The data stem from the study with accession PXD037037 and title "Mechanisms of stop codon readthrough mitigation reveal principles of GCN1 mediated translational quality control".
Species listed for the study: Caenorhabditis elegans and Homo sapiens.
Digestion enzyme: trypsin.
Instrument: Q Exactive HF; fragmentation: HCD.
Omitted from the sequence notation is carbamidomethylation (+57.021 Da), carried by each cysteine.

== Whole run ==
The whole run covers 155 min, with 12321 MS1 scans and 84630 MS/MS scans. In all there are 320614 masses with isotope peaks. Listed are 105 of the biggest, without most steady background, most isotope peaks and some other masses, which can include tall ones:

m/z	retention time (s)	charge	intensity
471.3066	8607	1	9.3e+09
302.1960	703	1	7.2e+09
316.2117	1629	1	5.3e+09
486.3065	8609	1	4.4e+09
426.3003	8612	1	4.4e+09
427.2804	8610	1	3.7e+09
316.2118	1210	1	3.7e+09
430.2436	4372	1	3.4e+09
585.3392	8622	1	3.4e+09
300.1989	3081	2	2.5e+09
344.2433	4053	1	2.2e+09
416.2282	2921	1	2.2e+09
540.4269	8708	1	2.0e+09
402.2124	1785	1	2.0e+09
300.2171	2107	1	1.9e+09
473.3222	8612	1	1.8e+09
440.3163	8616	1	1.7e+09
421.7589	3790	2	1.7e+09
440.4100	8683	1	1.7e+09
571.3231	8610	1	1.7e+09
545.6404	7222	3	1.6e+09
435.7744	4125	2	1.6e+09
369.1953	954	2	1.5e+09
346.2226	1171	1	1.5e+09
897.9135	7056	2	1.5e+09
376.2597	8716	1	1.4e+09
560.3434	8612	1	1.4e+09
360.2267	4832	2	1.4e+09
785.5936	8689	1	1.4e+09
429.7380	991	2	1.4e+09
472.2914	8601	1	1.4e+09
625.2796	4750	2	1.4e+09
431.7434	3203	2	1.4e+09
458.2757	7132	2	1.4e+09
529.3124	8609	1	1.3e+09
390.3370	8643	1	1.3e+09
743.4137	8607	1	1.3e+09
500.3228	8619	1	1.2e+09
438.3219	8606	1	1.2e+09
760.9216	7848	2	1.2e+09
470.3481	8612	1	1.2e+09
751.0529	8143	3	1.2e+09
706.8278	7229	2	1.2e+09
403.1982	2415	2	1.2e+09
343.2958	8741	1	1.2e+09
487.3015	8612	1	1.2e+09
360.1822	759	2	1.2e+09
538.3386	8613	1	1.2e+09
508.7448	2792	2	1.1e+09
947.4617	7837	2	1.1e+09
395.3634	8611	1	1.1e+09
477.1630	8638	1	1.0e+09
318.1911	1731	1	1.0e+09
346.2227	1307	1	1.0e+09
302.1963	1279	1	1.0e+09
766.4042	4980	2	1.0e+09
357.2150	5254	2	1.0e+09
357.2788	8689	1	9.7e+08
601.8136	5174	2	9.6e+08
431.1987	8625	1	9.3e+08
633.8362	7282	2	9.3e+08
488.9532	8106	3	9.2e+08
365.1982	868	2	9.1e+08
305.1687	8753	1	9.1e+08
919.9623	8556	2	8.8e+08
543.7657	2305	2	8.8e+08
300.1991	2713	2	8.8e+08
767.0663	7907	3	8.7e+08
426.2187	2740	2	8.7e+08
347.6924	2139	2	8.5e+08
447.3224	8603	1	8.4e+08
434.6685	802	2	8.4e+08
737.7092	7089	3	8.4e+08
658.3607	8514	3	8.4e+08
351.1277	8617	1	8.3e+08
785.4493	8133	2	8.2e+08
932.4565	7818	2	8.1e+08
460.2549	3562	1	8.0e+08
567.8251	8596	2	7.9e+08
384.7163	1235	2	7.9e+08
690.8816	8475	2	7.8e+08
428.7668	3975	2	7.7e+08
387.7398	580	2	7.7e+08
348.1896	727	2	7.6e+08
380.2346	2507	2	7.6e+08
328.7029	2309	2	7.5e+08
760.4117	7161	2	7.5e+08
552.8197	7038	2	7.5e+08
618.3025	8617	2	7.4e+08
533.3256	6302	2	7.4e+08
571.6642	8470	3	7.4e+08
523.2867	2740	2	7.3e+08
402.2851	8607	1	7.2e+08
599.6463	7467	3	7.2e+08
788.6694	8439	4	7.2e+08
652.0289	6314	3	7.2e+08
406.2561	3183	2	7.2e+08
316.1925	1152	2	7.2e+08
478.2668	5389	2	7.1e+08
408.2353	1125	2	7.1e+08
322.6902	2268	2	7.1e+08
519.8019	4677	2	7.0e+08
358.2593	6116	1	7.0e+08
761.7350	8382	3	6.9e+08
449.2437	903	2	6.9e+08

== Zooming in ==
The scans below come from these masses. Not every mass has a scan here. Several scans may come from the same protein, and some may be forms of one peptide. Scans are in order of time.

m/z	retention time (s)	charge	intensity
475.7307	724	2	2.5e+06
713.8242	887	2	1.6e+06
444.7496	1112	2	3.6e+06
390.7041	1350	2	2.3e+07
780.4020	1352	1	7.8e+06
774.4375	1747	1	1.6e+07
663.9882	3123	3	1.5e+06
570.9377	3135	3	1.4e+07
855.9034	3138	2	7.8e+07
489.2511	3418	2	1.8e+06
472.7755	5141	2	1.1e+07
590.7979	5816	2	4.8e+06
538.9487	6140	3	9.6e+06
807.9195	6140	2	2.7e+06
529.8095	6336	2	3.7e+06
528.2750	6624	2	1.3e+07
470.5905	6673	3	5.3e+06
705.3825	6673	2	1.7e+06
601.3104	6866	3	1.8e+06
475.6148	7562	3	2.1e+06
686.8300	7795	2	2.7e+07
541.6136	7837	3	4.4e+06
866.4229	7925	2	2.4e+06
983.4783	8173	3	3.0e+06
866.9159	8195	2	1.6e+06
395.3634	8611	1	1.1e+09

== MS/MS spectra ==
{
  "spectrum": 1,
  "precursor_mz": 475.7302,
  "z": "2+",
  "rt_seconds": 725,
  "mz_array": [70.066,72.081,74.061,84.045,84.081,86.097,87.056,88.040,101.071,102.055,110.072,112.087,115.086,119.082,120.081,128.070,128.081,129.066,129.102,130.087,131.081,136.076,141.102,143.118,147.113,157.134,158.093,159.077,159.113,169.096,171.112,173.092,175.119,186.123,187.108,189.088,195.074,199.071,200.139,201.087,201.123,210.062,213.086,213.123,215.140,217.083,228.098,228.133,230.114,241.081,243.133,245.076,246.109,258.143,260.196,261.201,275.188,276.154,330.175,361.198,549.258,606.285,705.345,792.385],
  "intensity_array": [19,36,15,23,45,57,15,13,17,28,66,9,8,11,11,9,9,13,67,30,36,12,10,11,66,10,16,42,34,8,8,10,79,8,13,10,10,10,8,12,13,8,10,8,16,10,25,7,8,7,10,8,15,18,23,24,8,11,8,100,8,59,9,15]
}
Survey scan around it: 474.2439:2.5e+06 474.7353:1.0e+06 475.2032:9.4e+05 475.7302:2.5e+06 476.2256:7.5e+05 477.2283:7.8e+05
Best hit: SASVGSASER
Chance of being right: 0.99
Lower-ranked matches: none close
Labelled peaks: 72.081 -> imm. V, 84.045 -> imm. E-18, 102.055 -> imm. E, 112.087 -> imm. R-17, 131.081 -> a2, 158.093 -> y1-17, 159.077 -> b2, 175.119 -> y1, 228.098 -> b3-18, 246.109 -> b3, 258.143 -> int ASV, 549.258 -> y5, 606.285 -> y6, 792.385 -> y8

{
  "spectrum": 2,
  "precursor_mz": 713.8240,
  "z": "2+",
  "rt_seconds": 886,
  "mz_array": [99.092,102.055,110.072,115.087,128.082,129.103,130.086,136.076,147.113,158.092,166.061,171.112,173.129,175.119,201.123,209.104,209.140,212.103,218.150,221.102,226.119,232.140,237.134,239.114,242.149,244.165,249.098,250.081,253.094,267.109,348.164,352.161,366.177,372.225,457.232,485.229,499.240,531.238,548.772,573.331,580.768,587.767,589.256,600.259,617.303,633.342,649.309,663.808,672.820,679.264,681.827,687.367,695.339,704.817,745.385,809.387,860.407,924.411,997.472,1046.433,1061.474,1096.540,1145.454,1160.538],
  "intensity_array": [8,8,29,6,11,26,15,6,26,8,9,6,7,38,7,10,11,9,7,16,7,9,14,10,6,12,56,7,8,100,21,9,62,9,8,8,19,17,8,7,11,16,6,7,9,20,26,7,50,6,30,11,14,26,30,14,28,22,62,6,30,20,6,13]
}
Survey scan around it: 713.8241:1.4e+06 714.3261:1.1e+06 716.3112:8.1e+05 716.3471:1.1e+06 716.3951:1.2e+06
Best hit: EHVHDTEM[Oxidation]VTGR
Chance of being right: 0.99
Lower-ranked matches: none close
Labelled peaks: 102.055 -> a1, 110.072 -> imm. H, 158.092 -> y1-17, 173.129 -> int VT-28, 175.119 -> y1, 201.123 -> int VT, 209.140 -> int HV-28, 232.140 -> y2, 237.134 -> int HV, 239.114 -> a2, 249.098 -> b2-18, 253.094 -> int HD, 267.109 -> b2, 348.164 -> b3-18, 352.161 -> int VHD, 366.177 -> b3, 485.229 -> b4-18, 499.240 -> y9-64^2+, 531.238 -> y9^2+, 548.772 -> y10-64^2+, 580.768 -> y10^2+, 589.256 -> b10-18^2+, 600.259 -> b5-18, 617.303 -> y11-64^2+, 649.309 -> y11^2+, 681.827 -> p-64^2+, 704.817 -> p-18^2+, 745.385 -> y7-64, 809.387 -> y7, 860.407 -> y8-64, 924.411 -> y8, 997.472 -> y9-64, 1061.474 -> y9, 1096.540 -> y10-64, 1160.538 -> y10

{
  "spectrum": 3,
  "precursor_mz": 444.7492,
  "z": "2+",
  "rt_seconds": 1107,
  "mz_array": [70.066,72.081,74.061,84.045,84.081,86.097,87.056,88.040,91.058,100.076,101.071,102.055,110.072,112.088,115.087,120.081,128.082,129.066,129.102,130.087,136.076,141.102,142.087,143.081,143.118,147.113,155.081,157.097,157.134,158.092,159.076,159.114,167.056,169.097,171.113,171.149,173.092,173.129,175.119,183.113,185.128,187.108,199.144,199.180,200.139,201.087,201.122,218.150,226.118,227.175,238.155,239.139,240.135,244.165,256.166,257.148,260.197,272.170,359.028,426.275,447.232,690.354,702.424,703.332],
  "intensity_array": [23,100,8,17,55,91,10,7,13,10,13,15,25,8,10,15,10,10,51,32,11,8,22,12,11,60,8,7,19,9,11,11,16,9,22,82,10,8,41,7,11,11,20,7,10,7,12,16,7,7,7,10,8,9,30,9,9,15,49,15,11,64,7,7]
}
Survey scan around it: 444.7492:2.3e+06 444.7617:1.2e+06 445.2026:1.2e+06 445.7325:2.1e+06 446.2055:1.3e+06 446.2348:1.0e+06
Best hit: VVGSVSNAR
Chance of being right: 0.98
Lower-ranked matches: none close
Labelled peaks: 72.081 -> imm. V, 87.056 -> imm. N, 112.088 -> imm. R-17, 158.092 -> y1-17, 171.149 -> a2, 175.119 -> y1, 199.144 -> b2, 238.155 -> b3-18, 256.166 -> b3, 447.232 -> y4, 690.354 -> y7

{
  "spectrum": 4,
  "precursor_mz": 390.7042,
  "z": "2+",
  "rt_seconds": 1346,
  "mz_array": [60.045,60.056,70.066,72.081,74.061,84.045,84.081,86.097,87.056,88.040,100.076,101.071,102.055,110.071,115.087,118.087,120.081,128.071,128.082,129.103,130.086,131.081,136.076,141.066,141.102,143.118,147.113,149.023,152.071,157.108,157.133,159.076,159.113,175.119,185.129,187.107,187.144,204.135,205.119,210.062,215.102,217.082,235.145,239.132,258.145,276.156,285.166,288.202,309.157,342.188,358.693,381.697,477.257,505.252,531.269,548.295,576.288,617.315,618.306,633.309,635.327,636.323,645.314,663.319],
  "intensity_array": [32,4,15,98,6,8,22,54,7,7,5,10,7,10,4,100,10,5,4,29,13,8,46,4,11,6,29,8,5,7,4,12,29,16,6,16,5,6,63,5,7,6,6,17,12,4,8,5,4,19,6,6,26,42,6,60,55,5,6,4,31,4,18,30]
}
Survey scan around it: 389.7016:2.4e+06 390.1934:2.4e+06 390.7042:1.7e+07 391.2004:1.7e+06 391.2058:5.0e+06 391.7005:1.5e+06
Best hit: RQGYASV
Chance of being right: 0.99
Lower-ranked matches: none close
Labelled peaks: 60.045 -> imm. S, 72.081 -> imm. V, 84.045 -> imm. Q-17, 100.076 -> y1-18, 101.071 -> imm. Q, 118.087 -> y1, 131.081 -> int AS-28, 136.076 -> imm. Y, 141.066 -> int AS-18, 159.076 -> int AS, 187.107 -> y2-18, 205.119 -> y2, 258.145 -> y3-18, 276.156 -> y3, 285.166 -> b2, 342.188 -> b3, 381.697 -> p-18^2+, 477.257 -> a4, 505.252 -> b4, 548.295 -> a5, 576.288 -> b5, 635.327 -> a6, 645.314 -> b6-18, 663.319 -> b6

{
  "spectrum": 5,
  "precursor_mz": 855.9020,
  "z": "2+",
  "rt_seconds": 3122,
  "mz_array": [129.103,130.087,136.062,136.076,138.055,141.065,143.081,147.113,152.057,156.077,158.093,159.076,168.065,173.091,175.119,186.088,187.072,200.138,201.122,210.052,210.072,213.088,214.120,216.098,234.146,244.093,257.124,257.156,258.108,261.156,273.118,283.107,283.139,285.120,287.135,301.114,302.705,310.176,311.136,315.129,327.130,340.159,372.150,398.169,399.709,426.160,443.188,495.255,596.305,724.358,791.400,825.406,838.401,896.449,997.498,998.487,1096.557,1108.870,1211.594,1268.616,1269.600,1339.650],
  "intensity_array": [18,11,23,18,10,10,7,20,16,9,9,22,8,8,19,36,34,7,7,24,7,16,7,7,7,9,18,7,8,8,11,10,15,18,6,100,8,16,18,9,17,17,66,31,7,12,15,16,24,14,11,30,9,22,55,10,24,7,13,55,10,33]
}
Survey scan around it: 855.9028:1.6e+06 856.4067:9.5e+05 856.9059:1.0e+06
Best hit: DANAAGDVTATQTNAYK
Chance of being right: 0.99
Lower-ranked matches: none close
Labelled peaks: 129.103 -> y1-18, 130.087 -> y1-17, 136.076 -> imm. Y, 143.081 -> int AA, 147.113 -> y1, 158.093 -> int AN-28, 159.076 -> a2, 173.091 -> int TA, 186.088 -> int AN, 187.072 -> b2, 201.122 -> int VT, 216.098 -> int TN, 244.093 -> int AGD, 257.124 -> int ANA, 273.118 -> a3, 283.107 -> b3-18, 287.135 -> int TNA, 301.114 -> b3, 310.176 -> y2, 315.129 -> int AAGD, 372.150 -> b4, 426.160 -> b5-17, 443.188 -> b5, 495.255 -> y4, 596.305 -> y5, 724.358 -> y6, 825.406 -> y7, 896.449 -> y8, 997.498 -> y9, 1096.557 -> y10, 1211.594 -> y11, 1268.616 -> y12, 1339.650 -> y13

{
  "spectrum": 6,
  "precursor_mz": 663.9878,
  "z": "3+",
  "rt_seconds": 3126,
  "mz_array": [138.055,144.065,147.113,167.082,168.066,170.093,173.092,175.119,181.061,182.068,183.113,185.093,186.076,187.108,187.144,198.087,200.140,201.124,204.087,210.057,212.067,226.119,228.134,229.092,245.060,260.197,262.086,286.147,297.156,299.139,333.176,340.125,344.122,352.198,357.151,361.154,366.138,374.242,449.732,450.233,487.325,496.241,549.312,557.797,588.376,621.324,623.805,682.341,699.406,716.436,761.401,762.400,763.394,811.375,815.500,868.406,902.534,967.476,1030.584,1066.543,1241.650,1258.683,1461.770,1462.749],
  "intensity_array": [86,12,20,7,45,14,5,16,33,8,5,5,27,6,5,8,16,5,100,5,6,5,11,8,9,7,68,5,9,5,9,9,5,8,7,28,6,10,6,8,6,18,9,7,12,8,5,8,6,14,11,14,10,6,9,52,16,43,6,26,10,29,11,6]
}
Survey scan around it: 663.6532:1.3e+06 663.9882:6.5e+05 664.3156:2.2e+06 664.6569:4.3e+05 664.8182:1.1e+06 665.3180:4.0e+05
Best hit: NN[Glycan:HexNAc2Hex2]QSVQTLNIK isolated at M+1
Chance of being right: 0.90
Lower-ranked matches: none close
Labelled peaks: 138.055 -> HexNAc fragment oxonium, 144.065 -> HexNAc fragment oxonium, 147.113 -> y1, 168.066 -> HexNAc-2H2O oxonium, 186.076 -> HexNAc-H2O oxonium, 187.108 -> int SV, 200.140 -> int VQ-28, 204.087 -> HexNAc oxonium, 212.067 -> b2-17, 228.134 -> int VQ, 229.092 -> b2, 260.197 -> y2, 340.125 -> b3-17, 357.151 -> b3, 366.138 -> HexHexNAc oxonium, 374.242 -> y3, 487.325 -> y4, 588.376 -> y5, 699.406 -> y6-17, 716.436 -> y6, 815.500 -> y7, 868.406 -> b8-17, 902.534 -> y8, 1030.584 -> y9, 1258.683 -> Y0, 1461.770 -> Y1

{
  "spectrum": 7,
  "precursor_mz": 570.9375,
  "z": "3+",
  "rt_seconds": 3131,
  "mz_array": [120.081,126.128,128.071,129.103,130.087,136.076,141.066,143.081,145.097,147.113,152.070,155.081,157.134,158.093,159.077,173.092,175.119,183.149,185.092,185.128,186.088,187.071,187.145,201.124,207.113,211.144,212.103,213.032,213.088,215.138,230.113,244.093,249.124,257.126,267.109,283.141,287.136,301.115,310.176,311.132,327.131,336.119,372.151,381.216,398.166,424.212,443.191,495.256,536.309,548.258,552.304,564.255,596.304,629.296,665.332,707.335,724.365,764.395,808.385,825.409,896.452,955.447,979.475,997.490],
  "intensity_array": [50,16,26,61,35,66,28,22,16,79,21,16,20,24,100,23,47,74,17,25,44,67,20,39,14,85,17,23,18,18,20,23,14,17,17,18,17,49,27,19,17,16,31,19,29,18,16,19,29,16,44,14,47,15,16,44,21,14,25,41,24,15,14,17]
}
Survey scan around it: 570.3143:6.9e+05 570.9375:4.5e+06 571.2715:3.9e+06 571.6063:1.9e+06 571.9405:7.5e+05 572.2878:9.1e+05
Same neutral mass as scan 5, at another charge and at about the same time. The peaks in common include that scan's y1, y2, y4, y5, y6, y7, y8 and y9.
Best hit: DANAAGDVTATQTNAYK
Chance of being right: 0.99
Lower-ranked matches: none close
Labelled peaks: 129.103 -> y1-18, 130.087 -> y1-17, 136.076 -> imm. Y, 147.113 -> y1, 159.077 -> a2, 187.071 -> b2, 244.093 -> int AGD, 257.126 -> int ANA, 287.136 -> int TNA, 301.115 -> b3, 310.176 -> y2, 372.151 -> b4, 381.216 -> y3, 443.191 -> b5, 495.256 -> y4, 596.304 -> y5, 707.335 -> y6-17, 724.365 -> y6, 808.385 -> y7-17, 825.409 -> y7, 896.452 -> y8, 979.475 -> y9-18, 997.490 -> y9

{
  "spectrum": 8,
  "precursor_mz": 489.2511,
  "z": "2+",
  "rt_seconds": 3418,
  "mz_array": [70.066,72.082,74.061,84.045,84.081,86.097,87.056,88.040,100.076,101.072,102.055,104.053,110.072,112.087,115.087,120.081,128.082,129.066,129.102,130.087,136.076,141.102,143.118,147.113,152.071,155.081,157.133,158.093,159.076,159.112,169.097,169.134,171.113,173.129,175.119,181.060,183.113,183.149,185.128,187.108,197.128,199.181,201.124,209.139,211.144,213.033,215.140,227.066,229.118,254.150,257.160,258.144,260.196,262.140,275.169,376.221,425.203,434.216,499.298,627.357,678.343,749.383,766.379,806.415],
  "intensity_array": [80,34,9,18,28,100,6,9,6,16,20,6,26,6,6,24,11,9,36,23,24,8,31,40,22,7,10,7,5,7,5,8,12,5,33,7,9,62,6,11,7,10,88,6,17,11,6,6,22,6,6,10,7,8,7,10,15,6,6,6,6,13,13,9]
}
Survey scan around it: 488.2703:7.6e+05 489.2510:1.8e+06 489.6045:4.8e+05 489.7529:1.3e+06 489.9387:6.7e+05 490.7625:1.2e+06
Best hit: DLAGPVYDK
Chance of being right: 0.98
Lower-ranked matches: none close
Labelled peaks: 70.066 -> imm. P, 72.082 -> imm. V, 84.081 -> imm. K-17, 86.097 -> imm. L/I, 88.040 -> a1, 101.072 -> int AG-28, 129.066 -> int AG, 129.102 -> y1-18, 130.087 -> y1-17, 136.076 -> imm. Y, 147.113 -> y1, 155.081 -> int GP, 157.133 -> int LA-28, 169.134 -> int PV-28, 185.128 -> int LA, 197.128 -> int PV, 201.124 -> a2, 229.118 -> b2, 254.150 -> int GPV, 262.140 -> y2, 425.203 -> y3, 678.343 -> y6, 749.383 -> y7

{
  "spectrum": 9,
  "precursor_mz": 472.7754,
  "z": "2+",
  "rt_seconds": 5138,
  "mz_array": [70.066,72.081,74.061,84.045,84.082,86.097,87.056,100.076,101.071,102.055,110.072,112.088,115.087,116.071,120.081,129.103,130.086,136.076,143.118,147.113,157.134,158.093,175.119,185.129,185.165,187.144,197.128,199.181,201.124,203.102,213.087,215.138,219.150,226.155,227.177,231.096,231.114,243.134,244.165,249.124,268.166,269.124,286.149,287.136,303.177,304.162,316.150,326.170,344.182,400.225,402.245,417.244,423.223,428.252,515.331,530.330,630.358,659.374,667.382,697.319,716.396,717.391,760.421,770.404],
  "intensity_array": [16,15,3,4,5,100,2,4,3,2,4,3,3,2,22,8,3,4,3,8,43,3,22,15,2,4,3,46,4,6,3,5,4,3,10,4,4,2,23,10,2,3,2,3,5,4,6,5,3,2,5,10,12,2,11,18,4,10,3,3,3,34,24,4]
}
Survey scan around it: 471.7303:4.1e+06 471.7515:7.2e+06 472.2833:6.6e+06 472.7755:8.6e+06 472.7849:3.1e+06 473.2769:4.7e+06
Best hit: ALTELIER
Chance of being right: 0.99
Lower-ranked matches: none close
Labelled peaks: 74.061 -> imm. T, 84.045 -> imm. E-18, 86.097 -> imm. L/I, 102.055 -> imm. E, 112.088 -> imm. R-17, 157.134 -> a2, 158.093 -> y1-17, 175.119 -> y1, 185.129 -> b2, 187.144 -> int LT-28, 197.128 -> int LT-18, 199.181 -> int LI-28, 203.102 -> int TE-28, 213.087 -> int TE-18, 215.138 -> int LT, 227.177 -> int LI, 231.096 -> int TE, 243.134 -> int EL, 268.166 -> b3-18, 286.149 -> y2-18, 287.136 -> y2-17, 304.162 -> y2, 326.170 -> int LTE-18, 344.182 -> int LTE, 417.244 -> y3, 428.252 -> y7-18^2+, 530.330 -> y4, 659.374 -> y5, 760.421 -> y6

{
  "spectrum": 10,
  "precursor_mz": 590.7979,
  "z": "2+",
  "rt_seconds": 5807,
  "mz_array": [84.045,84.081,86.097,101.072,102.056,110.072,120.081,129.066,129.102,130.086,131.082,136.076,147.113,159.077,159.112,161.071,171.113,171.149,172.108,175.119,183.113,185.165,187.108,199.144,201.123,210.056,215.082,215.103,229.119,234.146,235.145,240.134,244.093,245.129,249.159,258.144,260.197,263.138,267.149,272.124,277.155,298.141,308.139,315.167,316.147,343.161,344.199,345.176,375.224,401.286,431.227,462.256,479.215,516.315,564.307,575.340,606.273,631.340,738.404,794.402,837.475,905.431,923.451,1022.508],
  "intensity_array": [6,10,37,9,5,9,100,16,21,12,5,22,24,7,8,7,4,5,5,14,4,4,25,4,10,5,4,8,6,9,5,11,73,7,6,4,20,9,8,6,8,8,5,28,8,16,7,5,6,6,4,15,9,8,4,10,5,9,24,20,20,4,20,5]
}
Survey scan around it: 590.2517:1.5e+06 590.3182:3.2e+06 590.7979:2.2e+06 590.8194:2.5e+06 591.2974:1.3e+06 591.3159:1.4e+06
Best hit: ASVEYDDLLR
Chance of being right: 0.99
Lower-ranked matches: none close
Labelled peaks: 84.045 -> imm. E-18, 86.097 -> imm. L/I, 102.056 -> imm. E, 131.082 -> a2, 136.076 -> imm. Y, 159.077 -> b2, 175.119 -> y1, 240.134 -> b3-18, 258.144 -> b3, 298.141 -> int SVE-18, 316.147 -> int SVE, 401.286 -> y3, 479.215 -> int SVEY, 516.315 -> y4, 631.340 -> y5, 794.402 -> y6, 905.431 -> y7-18, 923.451 -> y7, 1022.508 -> y8

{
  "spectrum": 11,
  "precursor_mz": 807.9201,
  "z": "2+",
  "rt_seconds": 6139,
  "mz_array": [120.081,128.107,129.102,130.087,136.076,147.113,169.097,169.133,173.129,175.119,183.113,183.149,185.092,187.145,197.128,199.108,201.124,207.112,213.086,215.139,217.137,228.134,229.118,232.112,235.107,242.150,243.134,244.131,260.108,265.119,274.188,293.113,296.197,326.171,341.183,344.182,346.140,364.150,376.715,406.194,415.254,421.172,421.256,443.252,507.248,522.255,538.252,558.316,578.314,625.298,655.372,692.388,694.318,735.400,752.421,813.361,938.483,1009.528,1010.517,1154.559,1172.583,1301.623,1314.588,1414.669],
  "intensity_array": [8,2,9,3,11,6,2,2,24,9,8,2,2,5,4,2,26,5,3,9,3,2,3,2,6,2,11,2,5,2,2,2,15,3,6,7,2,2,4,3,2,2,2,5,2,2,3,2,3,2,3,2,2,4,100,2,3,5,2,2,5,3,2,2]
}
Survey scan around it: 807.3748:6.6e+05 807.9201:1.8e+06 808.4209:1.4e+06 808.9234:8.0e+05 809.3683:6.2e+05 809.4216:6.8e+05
Best hit: VTLEYAADPPHFVR
Chance of being right: 0.99
Lower-ranked matches: none close
Labelled peaks: 120.081 -> imm. F, 136.076 -> imm. Y, 173.129 -> a2, 175.119 -> y1, 183.113 -> b2-18, 185.092 -> int DP-28, 187.145 -> int TL-28, 197.128 -> int TL-18, 201.124 -> b2, 207.112 -> int YA-28, 213.086 -> int DP, 215.139 -> int TL, 235.107 -> int YA, 243.134 -> int LE, 265.119 -> int EY-28, 274.188 -> y2, 293.113 -> int EY, 296.197 -> b3-18, 326.171 -> int TLE-18, 344.182 -> int TLE, 346.140 -> int EYA-18, 364.150 -> int EYA, 415.254 -> a4, 421.172 -> int YAAD, 421.256 -> y3, 443.252 -> b4, 507.248 -> int TLEY, 558.316 -> y4, 655.372 -> y5, 735.400 -> y6-17, 752.421 -> y6, 938.483 -> y8, 1009.528 -> y9, 1172.583 -> y10, 1301.623 -> y11

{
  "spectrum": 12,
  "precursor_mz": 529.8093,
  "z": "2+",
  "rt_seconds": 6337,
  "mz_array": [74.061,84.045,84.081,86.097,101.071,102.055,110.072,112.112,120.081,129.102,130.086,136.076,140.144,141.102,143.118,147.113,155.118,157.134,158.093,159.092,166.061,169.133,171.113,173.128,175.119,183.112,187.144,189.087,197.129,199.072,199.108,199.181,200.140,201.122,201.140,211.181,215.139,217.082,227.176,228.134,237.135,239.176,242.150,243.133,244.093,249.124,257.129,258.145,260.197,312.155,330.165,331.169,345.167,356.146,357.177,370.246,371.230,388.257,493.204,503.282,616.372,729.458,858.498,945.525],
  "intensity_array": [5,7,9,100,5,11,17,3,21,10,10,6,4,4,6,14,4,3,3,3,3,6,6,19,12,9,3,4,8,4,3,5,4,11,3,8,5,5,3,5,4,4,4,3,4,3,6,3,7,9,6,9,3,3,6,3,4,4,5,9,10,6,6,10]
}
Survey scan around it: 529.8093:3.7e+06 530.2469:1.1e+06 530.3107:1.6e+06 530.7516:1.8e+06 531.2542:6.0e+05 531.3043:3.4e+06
Best hit: LSELLDQLK
Chance of being right: 0.99
Lower-ranked matches: none close
Labelled peaks: 84.045 -> imm. E-18, 84.081 -> imm. K-17, 86.097 -> imm. L/I, 101.071 -> imm. Q, 102.055 -> imm. E, 129.102 -> y1-18, 130.086 -> y1-17, 147.113 -> y1, 173.128 -> a2, 183.112 -> b2-18, 189.087 -> int SE-28, 199.072 -> int SE-18, 199.181 -> int LL-28, 201.122 -> b2, 215.139 -> int EL-28, 217.082 -> int SE, 227.176 -> int LL, 242.150 -> int QL, 243.133 -> int EL, 244.093 -> int DQ, 260.197 -> y2, 312.155 -> b3-18, 330.165 -> b3, 357.177 -> int LDQ, 370.246 -> y3-18, 371.230 -> y3-17, 388.257 -> y3, 503.282 -> y4, 616.372 -> y5, 729.458 -> y6, 858.498 -> y7, 945.525 -> y8

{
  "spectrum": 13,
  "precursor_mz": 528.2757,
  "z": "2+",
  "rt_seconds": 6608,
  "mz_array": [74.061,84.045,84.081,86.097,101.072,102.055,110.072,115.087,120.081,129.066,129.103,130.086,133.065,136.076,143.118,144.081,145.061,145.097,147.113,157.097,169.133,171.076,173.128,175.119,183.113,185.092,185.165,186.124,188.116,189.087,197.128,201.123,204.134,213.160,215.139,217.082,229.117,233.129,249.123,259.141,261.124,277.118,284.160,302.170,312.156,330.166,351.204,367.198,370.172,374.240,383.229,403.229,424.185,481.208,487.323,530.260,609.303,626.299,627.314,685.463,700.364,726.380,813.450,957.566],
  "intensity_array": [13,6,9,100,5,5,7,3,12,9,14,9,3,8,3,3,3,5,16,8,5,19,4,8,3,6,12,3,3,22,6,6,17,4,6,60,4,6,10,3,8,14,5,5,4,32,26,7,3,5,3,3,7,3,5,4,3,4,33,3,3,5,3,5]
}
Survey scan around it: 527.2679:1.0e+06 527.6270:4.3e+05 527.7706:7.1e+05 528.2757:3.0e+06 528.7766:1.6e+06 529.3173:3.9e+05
Best hit: TDLVP[Oxidation]YFGK
Chance of being right: 0.40
Lower-ranked matches: none close
Labelled peaks: 74.061 -> a1, 84.081 -> imm. K-17, 86.097 -> imm. L/I, 120.081 -> imm. F, 129.103 -> y1-18, 130.086 -> y1-17, 136.076 -> imm. Y, 147.113 -> y1, 185.165 -> int LV-28, 186.124 -> y2-18, 189.087 -> a2, 201.123 -> int DL-28, 204.134 -> y2, 213.160 -> int LV, 217.082 -> b2, 229.117 -> int DL, 249.123 -> y4-17^2+, 277.118 -> int P[Oxidation]Y, 302.170 -> a3, 312.156 -> b3-18, 330.166 -> b3, 351.204 -> y3, 424.185 -> int P[Oxidation]YF, 481.208 -> int P[Oxidation]YFG, 627.314 -> y5, 726.380 -> y6

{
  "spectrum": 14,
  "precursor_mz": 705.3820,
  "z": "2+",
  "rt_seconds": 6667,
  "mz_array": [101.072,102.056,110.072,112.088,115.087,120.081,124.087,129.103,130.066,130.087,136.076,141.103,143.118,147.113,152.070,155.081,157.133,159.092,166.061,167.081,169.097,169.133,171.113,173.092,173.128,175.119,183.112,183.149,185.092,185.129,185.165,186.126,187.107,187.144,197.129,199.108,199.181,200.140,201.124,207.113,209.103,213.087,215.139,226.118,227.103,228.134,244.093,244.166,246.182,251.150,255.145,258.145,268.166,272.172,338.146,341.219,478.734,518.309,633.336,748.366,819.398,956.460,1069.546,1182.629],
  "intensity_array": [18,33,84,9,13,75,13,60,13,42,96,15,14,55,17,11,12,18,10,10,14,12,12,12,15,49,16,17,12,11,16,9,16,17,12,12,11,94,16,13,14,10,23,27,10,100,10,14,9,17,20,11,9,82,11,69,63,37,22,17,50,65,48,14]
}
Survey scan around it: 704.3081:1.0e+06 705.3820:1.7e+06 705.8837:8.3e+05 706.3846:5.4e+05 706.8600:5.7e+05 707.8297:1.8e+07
Best hit: NLIIHADDVFPR
Chance of being right: 0.99
Lower-ranked matches: none close
Labelled peaks: 110.072 -> imm. H, 112.088 -> imm. R-17, 120.081 -> imm. F, 175.119 -> y1, 200.140 -> a2, 209.103 -> int HA, 228.134 -> b2, 251.150 -> int IH, 255.145 -> y2-17, 272.172 -> y2, 341.219 -> b3, 478.734 -> y8^2+, 518.309 -> y4, 633.336 -> y5, 748.366 -> y6, 819.398 -> y7, 956.460 -> y8, 1069.546 -> y9, 1182.629 -> y10

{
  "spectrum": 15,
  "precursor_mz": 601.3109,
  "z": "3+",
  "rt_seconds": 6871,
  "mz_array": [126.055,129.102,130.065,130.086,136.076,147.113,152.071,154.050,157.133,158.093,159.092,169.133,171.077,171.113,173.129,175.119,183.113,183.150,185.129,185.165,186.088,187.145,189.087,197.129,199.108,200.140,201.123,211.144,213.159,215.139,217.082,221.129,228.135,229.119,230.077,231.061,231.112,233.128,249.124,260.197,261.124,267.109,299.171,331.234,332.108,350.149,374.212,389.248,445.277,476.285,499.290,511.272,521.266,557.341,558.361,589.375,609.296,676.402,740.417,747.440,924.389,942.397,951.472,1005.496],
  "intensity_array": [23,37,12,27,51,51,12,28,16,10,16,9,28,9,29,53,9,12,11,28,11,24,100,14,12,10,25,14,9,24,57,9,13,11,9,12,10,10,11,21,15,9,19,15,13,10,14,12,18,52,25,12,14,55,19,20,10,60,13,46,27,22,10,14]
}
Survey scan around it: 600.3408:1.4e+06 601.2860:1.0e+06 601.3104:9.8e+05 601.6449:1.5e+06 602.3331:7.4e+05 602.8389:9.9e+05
Best hit: ITQHEMDSLASLSTLR
Chance of being right: 0.99
Lower-ranked matches: none close
Labelled peaks: 158.093 -> y1-17, 175.119 -> y1, 187.145 -> a2, 197.129 -> b2-18, 215.139 -> b2, 389.248 -> y3, 476.285 -> y4, 589.375 -> y5, 609.296 -> b5, 676.402 -> y6, 747.440 -> y7, 924.389 -> b8-18, 942.397 -> b8

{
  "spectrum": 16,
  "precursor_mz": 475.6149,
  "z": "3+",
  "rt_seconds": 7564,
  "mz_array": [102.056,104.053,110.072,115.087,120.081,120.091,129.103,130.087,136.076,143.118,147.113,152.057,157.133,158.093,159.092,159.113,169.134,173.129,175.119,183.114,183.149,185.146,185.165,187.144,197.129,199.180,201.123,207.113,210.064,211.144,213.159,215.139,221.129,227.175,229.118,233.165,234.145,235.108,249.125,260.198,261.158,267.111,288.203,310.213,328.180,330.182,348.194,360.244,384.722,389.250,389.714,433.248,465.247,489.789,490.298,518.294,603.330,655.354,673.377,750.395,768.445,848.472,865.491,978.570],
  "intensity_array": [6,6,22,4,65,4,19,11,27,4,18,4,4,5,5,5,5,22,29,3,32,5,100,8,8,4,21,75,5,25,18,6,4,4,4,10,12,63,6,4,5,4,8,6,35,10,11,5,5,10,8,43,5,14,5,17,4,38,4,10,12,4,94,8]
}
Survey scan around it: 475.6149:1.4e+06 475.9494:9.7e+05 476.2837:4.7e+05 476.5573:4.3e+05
Best hit: VISFLPIHETIR
Chance of being right: 0.99
Lower-ranked matches: none close
Labelled peaks: 102.056 -> imm. E, 110.072 -> imm. H, 120.081 -> imm. F, 158.093 -> y1-17, 173.129 -> int IS-28, 175.119 -> y1, 183.114 -> int IS-18, 183.149 -> int LP-28, 185.165 -> a2, 187.144 -> int TI-28, 197.129 -> int TI-18, 201.123 -> int IS, 207.113 -> int SF-28, 211.144 -> int LP, 213.159 -> b2, 215.139 -> int TI, 233.165 -> int FL-28, 235.108 -> int SF, 261.158 -> int FL, 267.111 -> int HE, 288.203 -> y2, 328.180 -> y5^2+, 330.182 -> int ISF-18, 348.194 -> int ISF, 384.722 -> y6^2+, 389.250 -> y3, 433.248 -> y7^2+, 489.789 -> y8^2+, 518.294 -> y4, 655.354 -> y5, 768.445 -> y6, 848.472 -> y7-17, 865.491 -> y7, 978.570 -> y8

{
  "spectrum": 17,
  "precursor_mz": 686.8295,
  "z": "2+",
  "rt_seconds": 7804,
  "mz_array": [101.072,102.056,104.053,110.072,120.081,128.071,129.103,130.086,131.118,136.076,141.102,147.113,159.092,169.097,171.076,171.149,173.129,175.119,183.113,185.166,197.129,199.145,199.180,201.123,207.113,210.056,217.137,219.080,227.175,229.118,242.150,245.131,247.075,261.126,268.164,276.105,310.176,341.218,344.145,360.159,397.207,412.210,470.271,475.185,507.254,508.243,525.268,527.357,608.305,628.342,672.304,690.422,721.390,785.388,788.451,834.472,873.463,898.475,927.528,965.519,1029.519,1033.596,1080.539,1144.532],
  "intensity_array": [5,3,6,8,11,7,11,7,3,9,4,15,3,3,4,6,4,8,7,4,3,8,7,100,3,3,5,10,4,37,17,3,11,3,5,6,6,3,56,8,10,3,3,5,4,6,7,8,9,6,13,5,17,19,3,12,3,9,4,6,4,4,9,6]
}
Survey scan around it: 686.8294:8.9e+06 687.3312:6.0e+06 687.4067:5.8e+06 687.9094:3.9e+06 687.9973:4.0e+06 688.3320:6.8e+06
Best hit: DLDMLLM[Oxidation]QSYK
Chance of being right: 0.99
Lower-ranked matches: none close
Labelled peaks: 101.072 -> imm. Q, 104.053 -> imm. M, 129.103 -> y1-18, 130.086 -> y1-17, 136.076 -> imm. Y, 147.113 -> y1, 199.180 -> int LL-28, 201.123 -> a2, 217.137 -> int ML-28, 219.080 -> int DM-28, 227.175 -> int LL, 229.118 -> b2, 245.131 -> int ML, 247.075 -> int DM, 261.126 -> int LM[Oxidation], 310.176 -> y2, 344.145 -> b3, 360.159 -> int LDM, 397.207 -> y3, 475.185 -> b4, 507.254 -> y4-18, 508.243 -> y4-17, 525.268 -> y4, 608.305 -> y5-64, 672.304 -> y5, 721.390 -> y6-64, 785.388 -> y6, 834.472 -> y7-64, 898.475 -> y7, 965.519 -> y8-64, 1029.519 -> y8, 1080.539 -> y9-64, 1144.532 -> y9
Apparently also in the isolation window: GAIVETIYPAVIK, charge 2, m/z 687.41; its peaks: 242.150 -> b3, 341.218 -> b4, 527.357 -> y5, 690.422 -> y6, 1033.596 -> y9

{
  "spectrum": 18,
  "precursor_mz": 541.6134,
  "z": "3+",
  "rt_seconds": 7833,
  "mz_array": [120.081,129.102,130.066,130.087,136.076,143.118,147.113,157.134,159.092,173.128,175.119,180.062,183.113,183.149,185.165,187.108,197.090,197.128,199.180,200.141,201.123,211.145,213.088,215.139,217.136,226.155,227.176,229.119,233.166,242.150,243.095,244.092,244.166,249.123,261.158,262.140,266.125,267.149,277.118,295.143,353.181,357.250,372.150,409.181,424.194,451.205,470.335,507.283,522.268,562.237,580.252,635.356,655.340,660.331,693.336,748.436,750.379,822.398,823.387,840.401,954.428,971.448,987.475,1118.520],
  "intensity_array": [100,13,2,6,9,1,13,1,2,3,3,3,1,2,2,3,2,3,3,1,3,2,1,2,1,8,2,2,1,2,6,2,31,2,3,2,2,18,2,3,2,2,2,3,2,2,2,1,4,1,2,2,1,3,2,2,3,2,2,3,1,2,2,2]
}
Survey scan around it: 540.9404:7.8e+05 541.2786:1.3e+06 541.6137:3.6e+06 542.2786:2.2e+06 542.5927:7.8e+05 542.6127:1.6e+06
Best hit: FFEANHQLFMLPK isolated at M+1
Chance of being right: 0.99
Lower-ranked matches: none close
Labelled peaks: 120.081 -> imm. F, 129.102 -> y1-18, 130.087 -> y1-17, 147.113 -> y1, 183.149 -> int LP-28, 211.145 -> int LP, 226.155 -> y2-18, 233.166 -> int LF-28, 242.150 -> int QL, 244.166 -> y2, 249.123 -> int FE-28, 261.158 -> int LF, 266.125 -> int HQ, 267.149 -> a2, 277.118 -> int FE, 295.143 -> b2, 357.250 -> y3, 424.194 -> b3, 451.205 -> int ANHQ, 507.283 -> y8^2+, 635.356 -> y5, 655.340 -> y11-18^2+, 748.436 -> y6, 987.475 -> b8

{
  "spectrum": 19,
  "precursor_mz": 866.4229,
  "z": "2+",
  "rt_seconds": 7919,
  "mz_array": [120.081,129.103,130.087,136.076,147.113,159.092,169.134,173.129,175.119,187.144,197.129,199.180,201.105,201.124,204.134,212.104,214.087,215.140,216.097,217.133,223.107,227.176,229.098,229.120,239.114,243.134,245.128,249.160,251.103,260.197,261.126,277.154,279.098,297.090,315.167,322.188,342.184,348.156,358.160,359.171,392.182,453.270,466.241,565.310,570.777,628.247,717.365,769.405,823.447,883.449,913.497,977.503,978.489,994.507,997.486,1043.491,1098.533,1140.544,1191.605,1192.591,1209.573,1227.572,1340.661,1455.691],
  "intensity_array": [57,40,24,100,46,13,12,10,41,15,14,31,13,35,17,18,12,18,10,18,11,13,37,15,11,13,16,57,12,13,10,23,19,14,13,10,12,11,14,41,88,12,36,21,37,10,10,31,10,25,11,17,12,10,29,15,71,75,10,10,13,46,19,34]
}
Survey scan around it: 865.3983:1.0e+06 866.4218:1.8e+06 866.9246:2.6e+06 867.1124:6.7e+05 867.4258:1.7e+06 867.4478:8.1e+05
Best hit: LYDLETNNGFVGSFR
Chance of being right: 0.99
Lower-ranked matches: none close
Labelled peaks: 120.081 -> imm. F, 136.076 -> imm. Y, 175.119 -> y1, 201.124 -> int DL-28, 215.140 -> int LE-28, 216.097 -> int TN, 229.120 -> int DL, 243.134 -> int LE, 249.160 -> a2, 251.103 -> int YD-28, 277.154 -> b2, 279.098 -> int YD, 322.188 -> y2, 358.160 -> int DLE, 392.182 -> b3, 466.241 -> y4, 565.310 -> y5, 769.405 -> y7, 883.449 -> y8, 997.486 -> y9, 1098.533 -> y10, 1209.573 -> y11-18, 1227.572 -> y11, 1340.661 -> y12, 1455.691 -> y13

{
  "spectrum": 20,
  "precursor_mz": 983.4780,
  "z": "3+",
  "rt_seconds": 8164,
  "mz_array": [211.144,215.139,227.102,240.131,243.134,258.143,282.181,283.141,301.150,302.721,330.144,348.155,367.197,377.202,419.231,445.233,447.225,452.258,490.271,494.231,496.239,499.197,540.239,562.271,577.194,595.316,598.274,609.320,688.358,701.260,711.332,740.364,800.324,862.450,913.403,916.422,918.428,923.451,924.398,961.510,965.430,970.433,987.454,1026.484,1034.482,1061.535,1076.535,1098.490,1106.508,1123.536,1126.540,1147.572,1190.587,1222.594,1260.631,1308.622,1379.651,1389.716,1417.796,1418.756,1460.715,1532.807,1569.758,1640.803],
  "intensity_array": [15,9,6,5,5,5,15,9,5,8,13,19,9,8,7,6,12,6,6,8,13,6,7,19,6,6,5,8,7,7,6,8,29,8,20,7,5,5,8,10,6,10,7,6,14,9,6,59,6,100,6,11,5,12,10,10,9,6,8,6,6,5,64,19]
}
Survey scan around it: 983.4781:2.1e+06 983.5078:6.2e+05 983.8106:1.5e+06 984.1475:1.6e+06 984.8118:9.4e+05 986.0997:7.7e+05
Best hit: M[Oxidation]DHVSDVLGQPIAPSYVPGTQSLYSDR
Chance of being right: 0.99
Lower-ranked matches: none close
Labelled peaks: 211.144 -> int PI, 282.181 -> int PIA, 283.141 -> int GQP, 330.144 -> int PSY-18, 348.155 -> int PSY, 447.225 -> int PSYV, 499.197 -> b4, 540.239 -> y4, 562.271 -> y10^2+, 598.274 -> b11^2+, 701.260 -> b6, 740.364 -> y6, 800.324 -> b7, 913.403 -> b8, 970.433 -> b9, 1026.484 -> y9, 1098.490 -> b10, 1106.508 -> y10-17, 1123.536 -> y10, 1222.594 -> y11, 1308.622 -> b12, 1379.651 -> b13, 1569.758 -> y14, 1640.803 -> y15

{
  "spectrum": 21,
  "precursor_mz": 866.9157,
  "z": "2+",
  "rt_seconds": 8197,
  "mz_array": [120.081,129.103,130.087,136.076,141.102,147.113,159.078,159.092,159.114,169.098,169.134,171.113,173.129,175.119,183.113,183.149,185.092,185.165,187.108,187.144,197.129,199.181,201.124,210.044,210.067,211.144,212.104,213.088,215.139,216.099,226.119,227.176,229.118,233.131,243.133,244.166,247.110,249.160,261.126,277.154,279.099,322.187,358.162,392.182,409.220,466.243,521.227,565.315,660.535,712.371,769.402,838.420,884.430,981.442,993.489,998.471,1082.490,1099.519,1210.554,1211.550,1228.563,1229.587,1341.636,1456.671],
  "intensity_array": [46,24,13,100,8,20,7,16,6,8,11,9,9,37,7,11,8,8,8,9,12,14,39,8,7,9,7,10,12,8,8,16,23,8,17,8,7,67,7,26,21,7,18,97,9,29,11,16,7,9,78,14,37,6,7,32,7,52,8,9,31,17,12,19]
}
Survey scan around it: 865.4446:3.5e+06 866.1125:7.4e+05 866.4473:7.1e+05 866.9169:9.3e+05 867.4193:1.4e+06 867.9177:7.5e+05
Against scan 19, this peptide measures about 0.99 Da heavier. The peaks in common include that scan's b2, b3, y1, y2, y4, y5 and y7. Moved by the same mass: that scan's y8 to 884.430, y9 to 998.471, y10 to 1099.519, y11 to 1228.563, y12 to 1341.636.
Best hit: LYDLETNN[Deamidated]GFVGSFR
Chance of being right: 0.99
Lower-ranked matches: none close
Labelled peaks: 120.081 -> imm. F, 136.076 -> imm. Y, 175.119 -> y1, 201.124 -> int DL-28, 215.139 -> int LE-28, 216.099 -> int TN, 229.118 -> int DL, 243.133 -> int LE, 249.160 -> a2, 277.154 -> b2, 279.099 -> int YD, 322.187 -> y2, 358.162 -> int DLE, 392.182 -> b3, 409.220 -> y3, 466.243 -> y4, 521.227 -> int YDLE, 565.315 -> y5, 712.371 -> y6, 769.402 -> y7, 884.430 -> y8, 981.442 -> y9-17, 998.471 -> y9, 1082.490 -> y10-17, 1099.519 -> y10, 1210.554 -> y11-18, 1211.550 -> y11-17, 1228.563 -> y11, 1341.636 -> y12, 1456.671 -> y13

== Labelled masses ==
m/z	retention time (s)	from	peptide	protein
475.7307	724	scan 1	SASVGSASER	srgp-1
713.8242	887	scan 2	EHVHDTEM[Oxidation]VTGR	leo-1
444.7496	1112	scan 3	VVGSVSNAR	T20B12.7
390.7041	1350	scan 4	RQGYASV	lmp-1
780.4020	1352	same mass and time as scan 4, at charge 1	RQGYASV	lmp-1
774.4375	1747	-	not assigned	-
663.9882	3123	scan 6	NN[Glycan:HexNAc2Hex2]QSVQTLNIK isolated at M+1	lmp-1
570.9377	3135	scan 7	DANAAGDVTATQTNAYK	lmp-1
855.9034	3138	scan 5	DANAAGDVTATQTNAYK	lmp-1
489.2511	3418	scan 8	DLAGPVYDK	srgp-1
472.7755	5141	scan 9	ALTELIER	tac-1
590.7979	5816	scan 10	ASVEYDDLLR	tac-1
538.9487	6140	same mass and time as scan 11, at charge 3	VTLEYAADPPHFVR	leo-1
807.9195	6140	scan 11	VTLEYAADPPHFVR	leo-1
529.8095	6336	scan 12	LSELLDQLK	ugt-23
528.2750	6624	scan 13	TDLVP[Oxidation]YFGK (only a guess)	lmp-1, if the peptide is right
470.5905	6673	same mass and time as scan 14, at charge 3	NLIIHADDVFPR	srgp-1
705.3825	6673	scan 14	NLIIHADDVFPR	srgp-1
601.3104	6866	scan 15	ITQHEMDSLASLSTLR	srgp-1
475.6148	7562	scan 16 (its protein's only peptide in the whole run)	VISFLPIHETIR	fbxl-3 (rests on one peptide)
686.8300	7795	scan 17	DLDMLLM[Oxidation]QSYK	rpl-32
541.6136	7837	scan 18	FFEANHQLFMLPK isolated at M+1	srgp-1
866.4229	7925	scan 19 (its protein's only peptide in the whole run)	LYDLETNNGFVGSFR	glo-1 (rests on one peptide)
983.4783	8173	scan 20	M[Oxidation]DHVSDVLGQPIAPSYVPGTQSLYSDR	ugt-23
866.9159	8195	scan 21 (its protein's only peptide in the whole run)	LYDLETNN[Deamidated]GFVGSFR	glo-1 (rests on one peptide)
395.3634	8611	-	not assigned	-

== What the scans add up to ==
- Scans 1, 8, 14, 15 and 18: 5 peptides of Rho-GAP domain-containing protein (srgp-1, Q19370). These scans cover residues 313-328, 340-352, 472-481 and 706-726 of its 1059 residues.
- Scans 2 and 11: 2 peptides of RNA polymerase-associated protein LEO1 (leo-1, Q17431). These scans cover residues 145-170 of its 430 residues.
- Scans 4, 5, 6 and 7: 3 peptides of LAMP family protein lmp-1 (lmp-1, Q11117). These scans cover residues 74-84, 136-152 and 231-237 of its 237 residues. Scan 13 may belong here too.
- Scans 9 and 10: 2 peptides of Transforming acid coiled-coil-containing protein 1 (tac-1, G5ECG0). These scans cover residues 64-71 and 190-199 of its 260 residues.
- Scans 12 and 20: 2 peptides of UDP-glucuronosyltransferase (ugt-23, Q93242). These scans cover residues 128-136 and 173-199 of its 530 residues.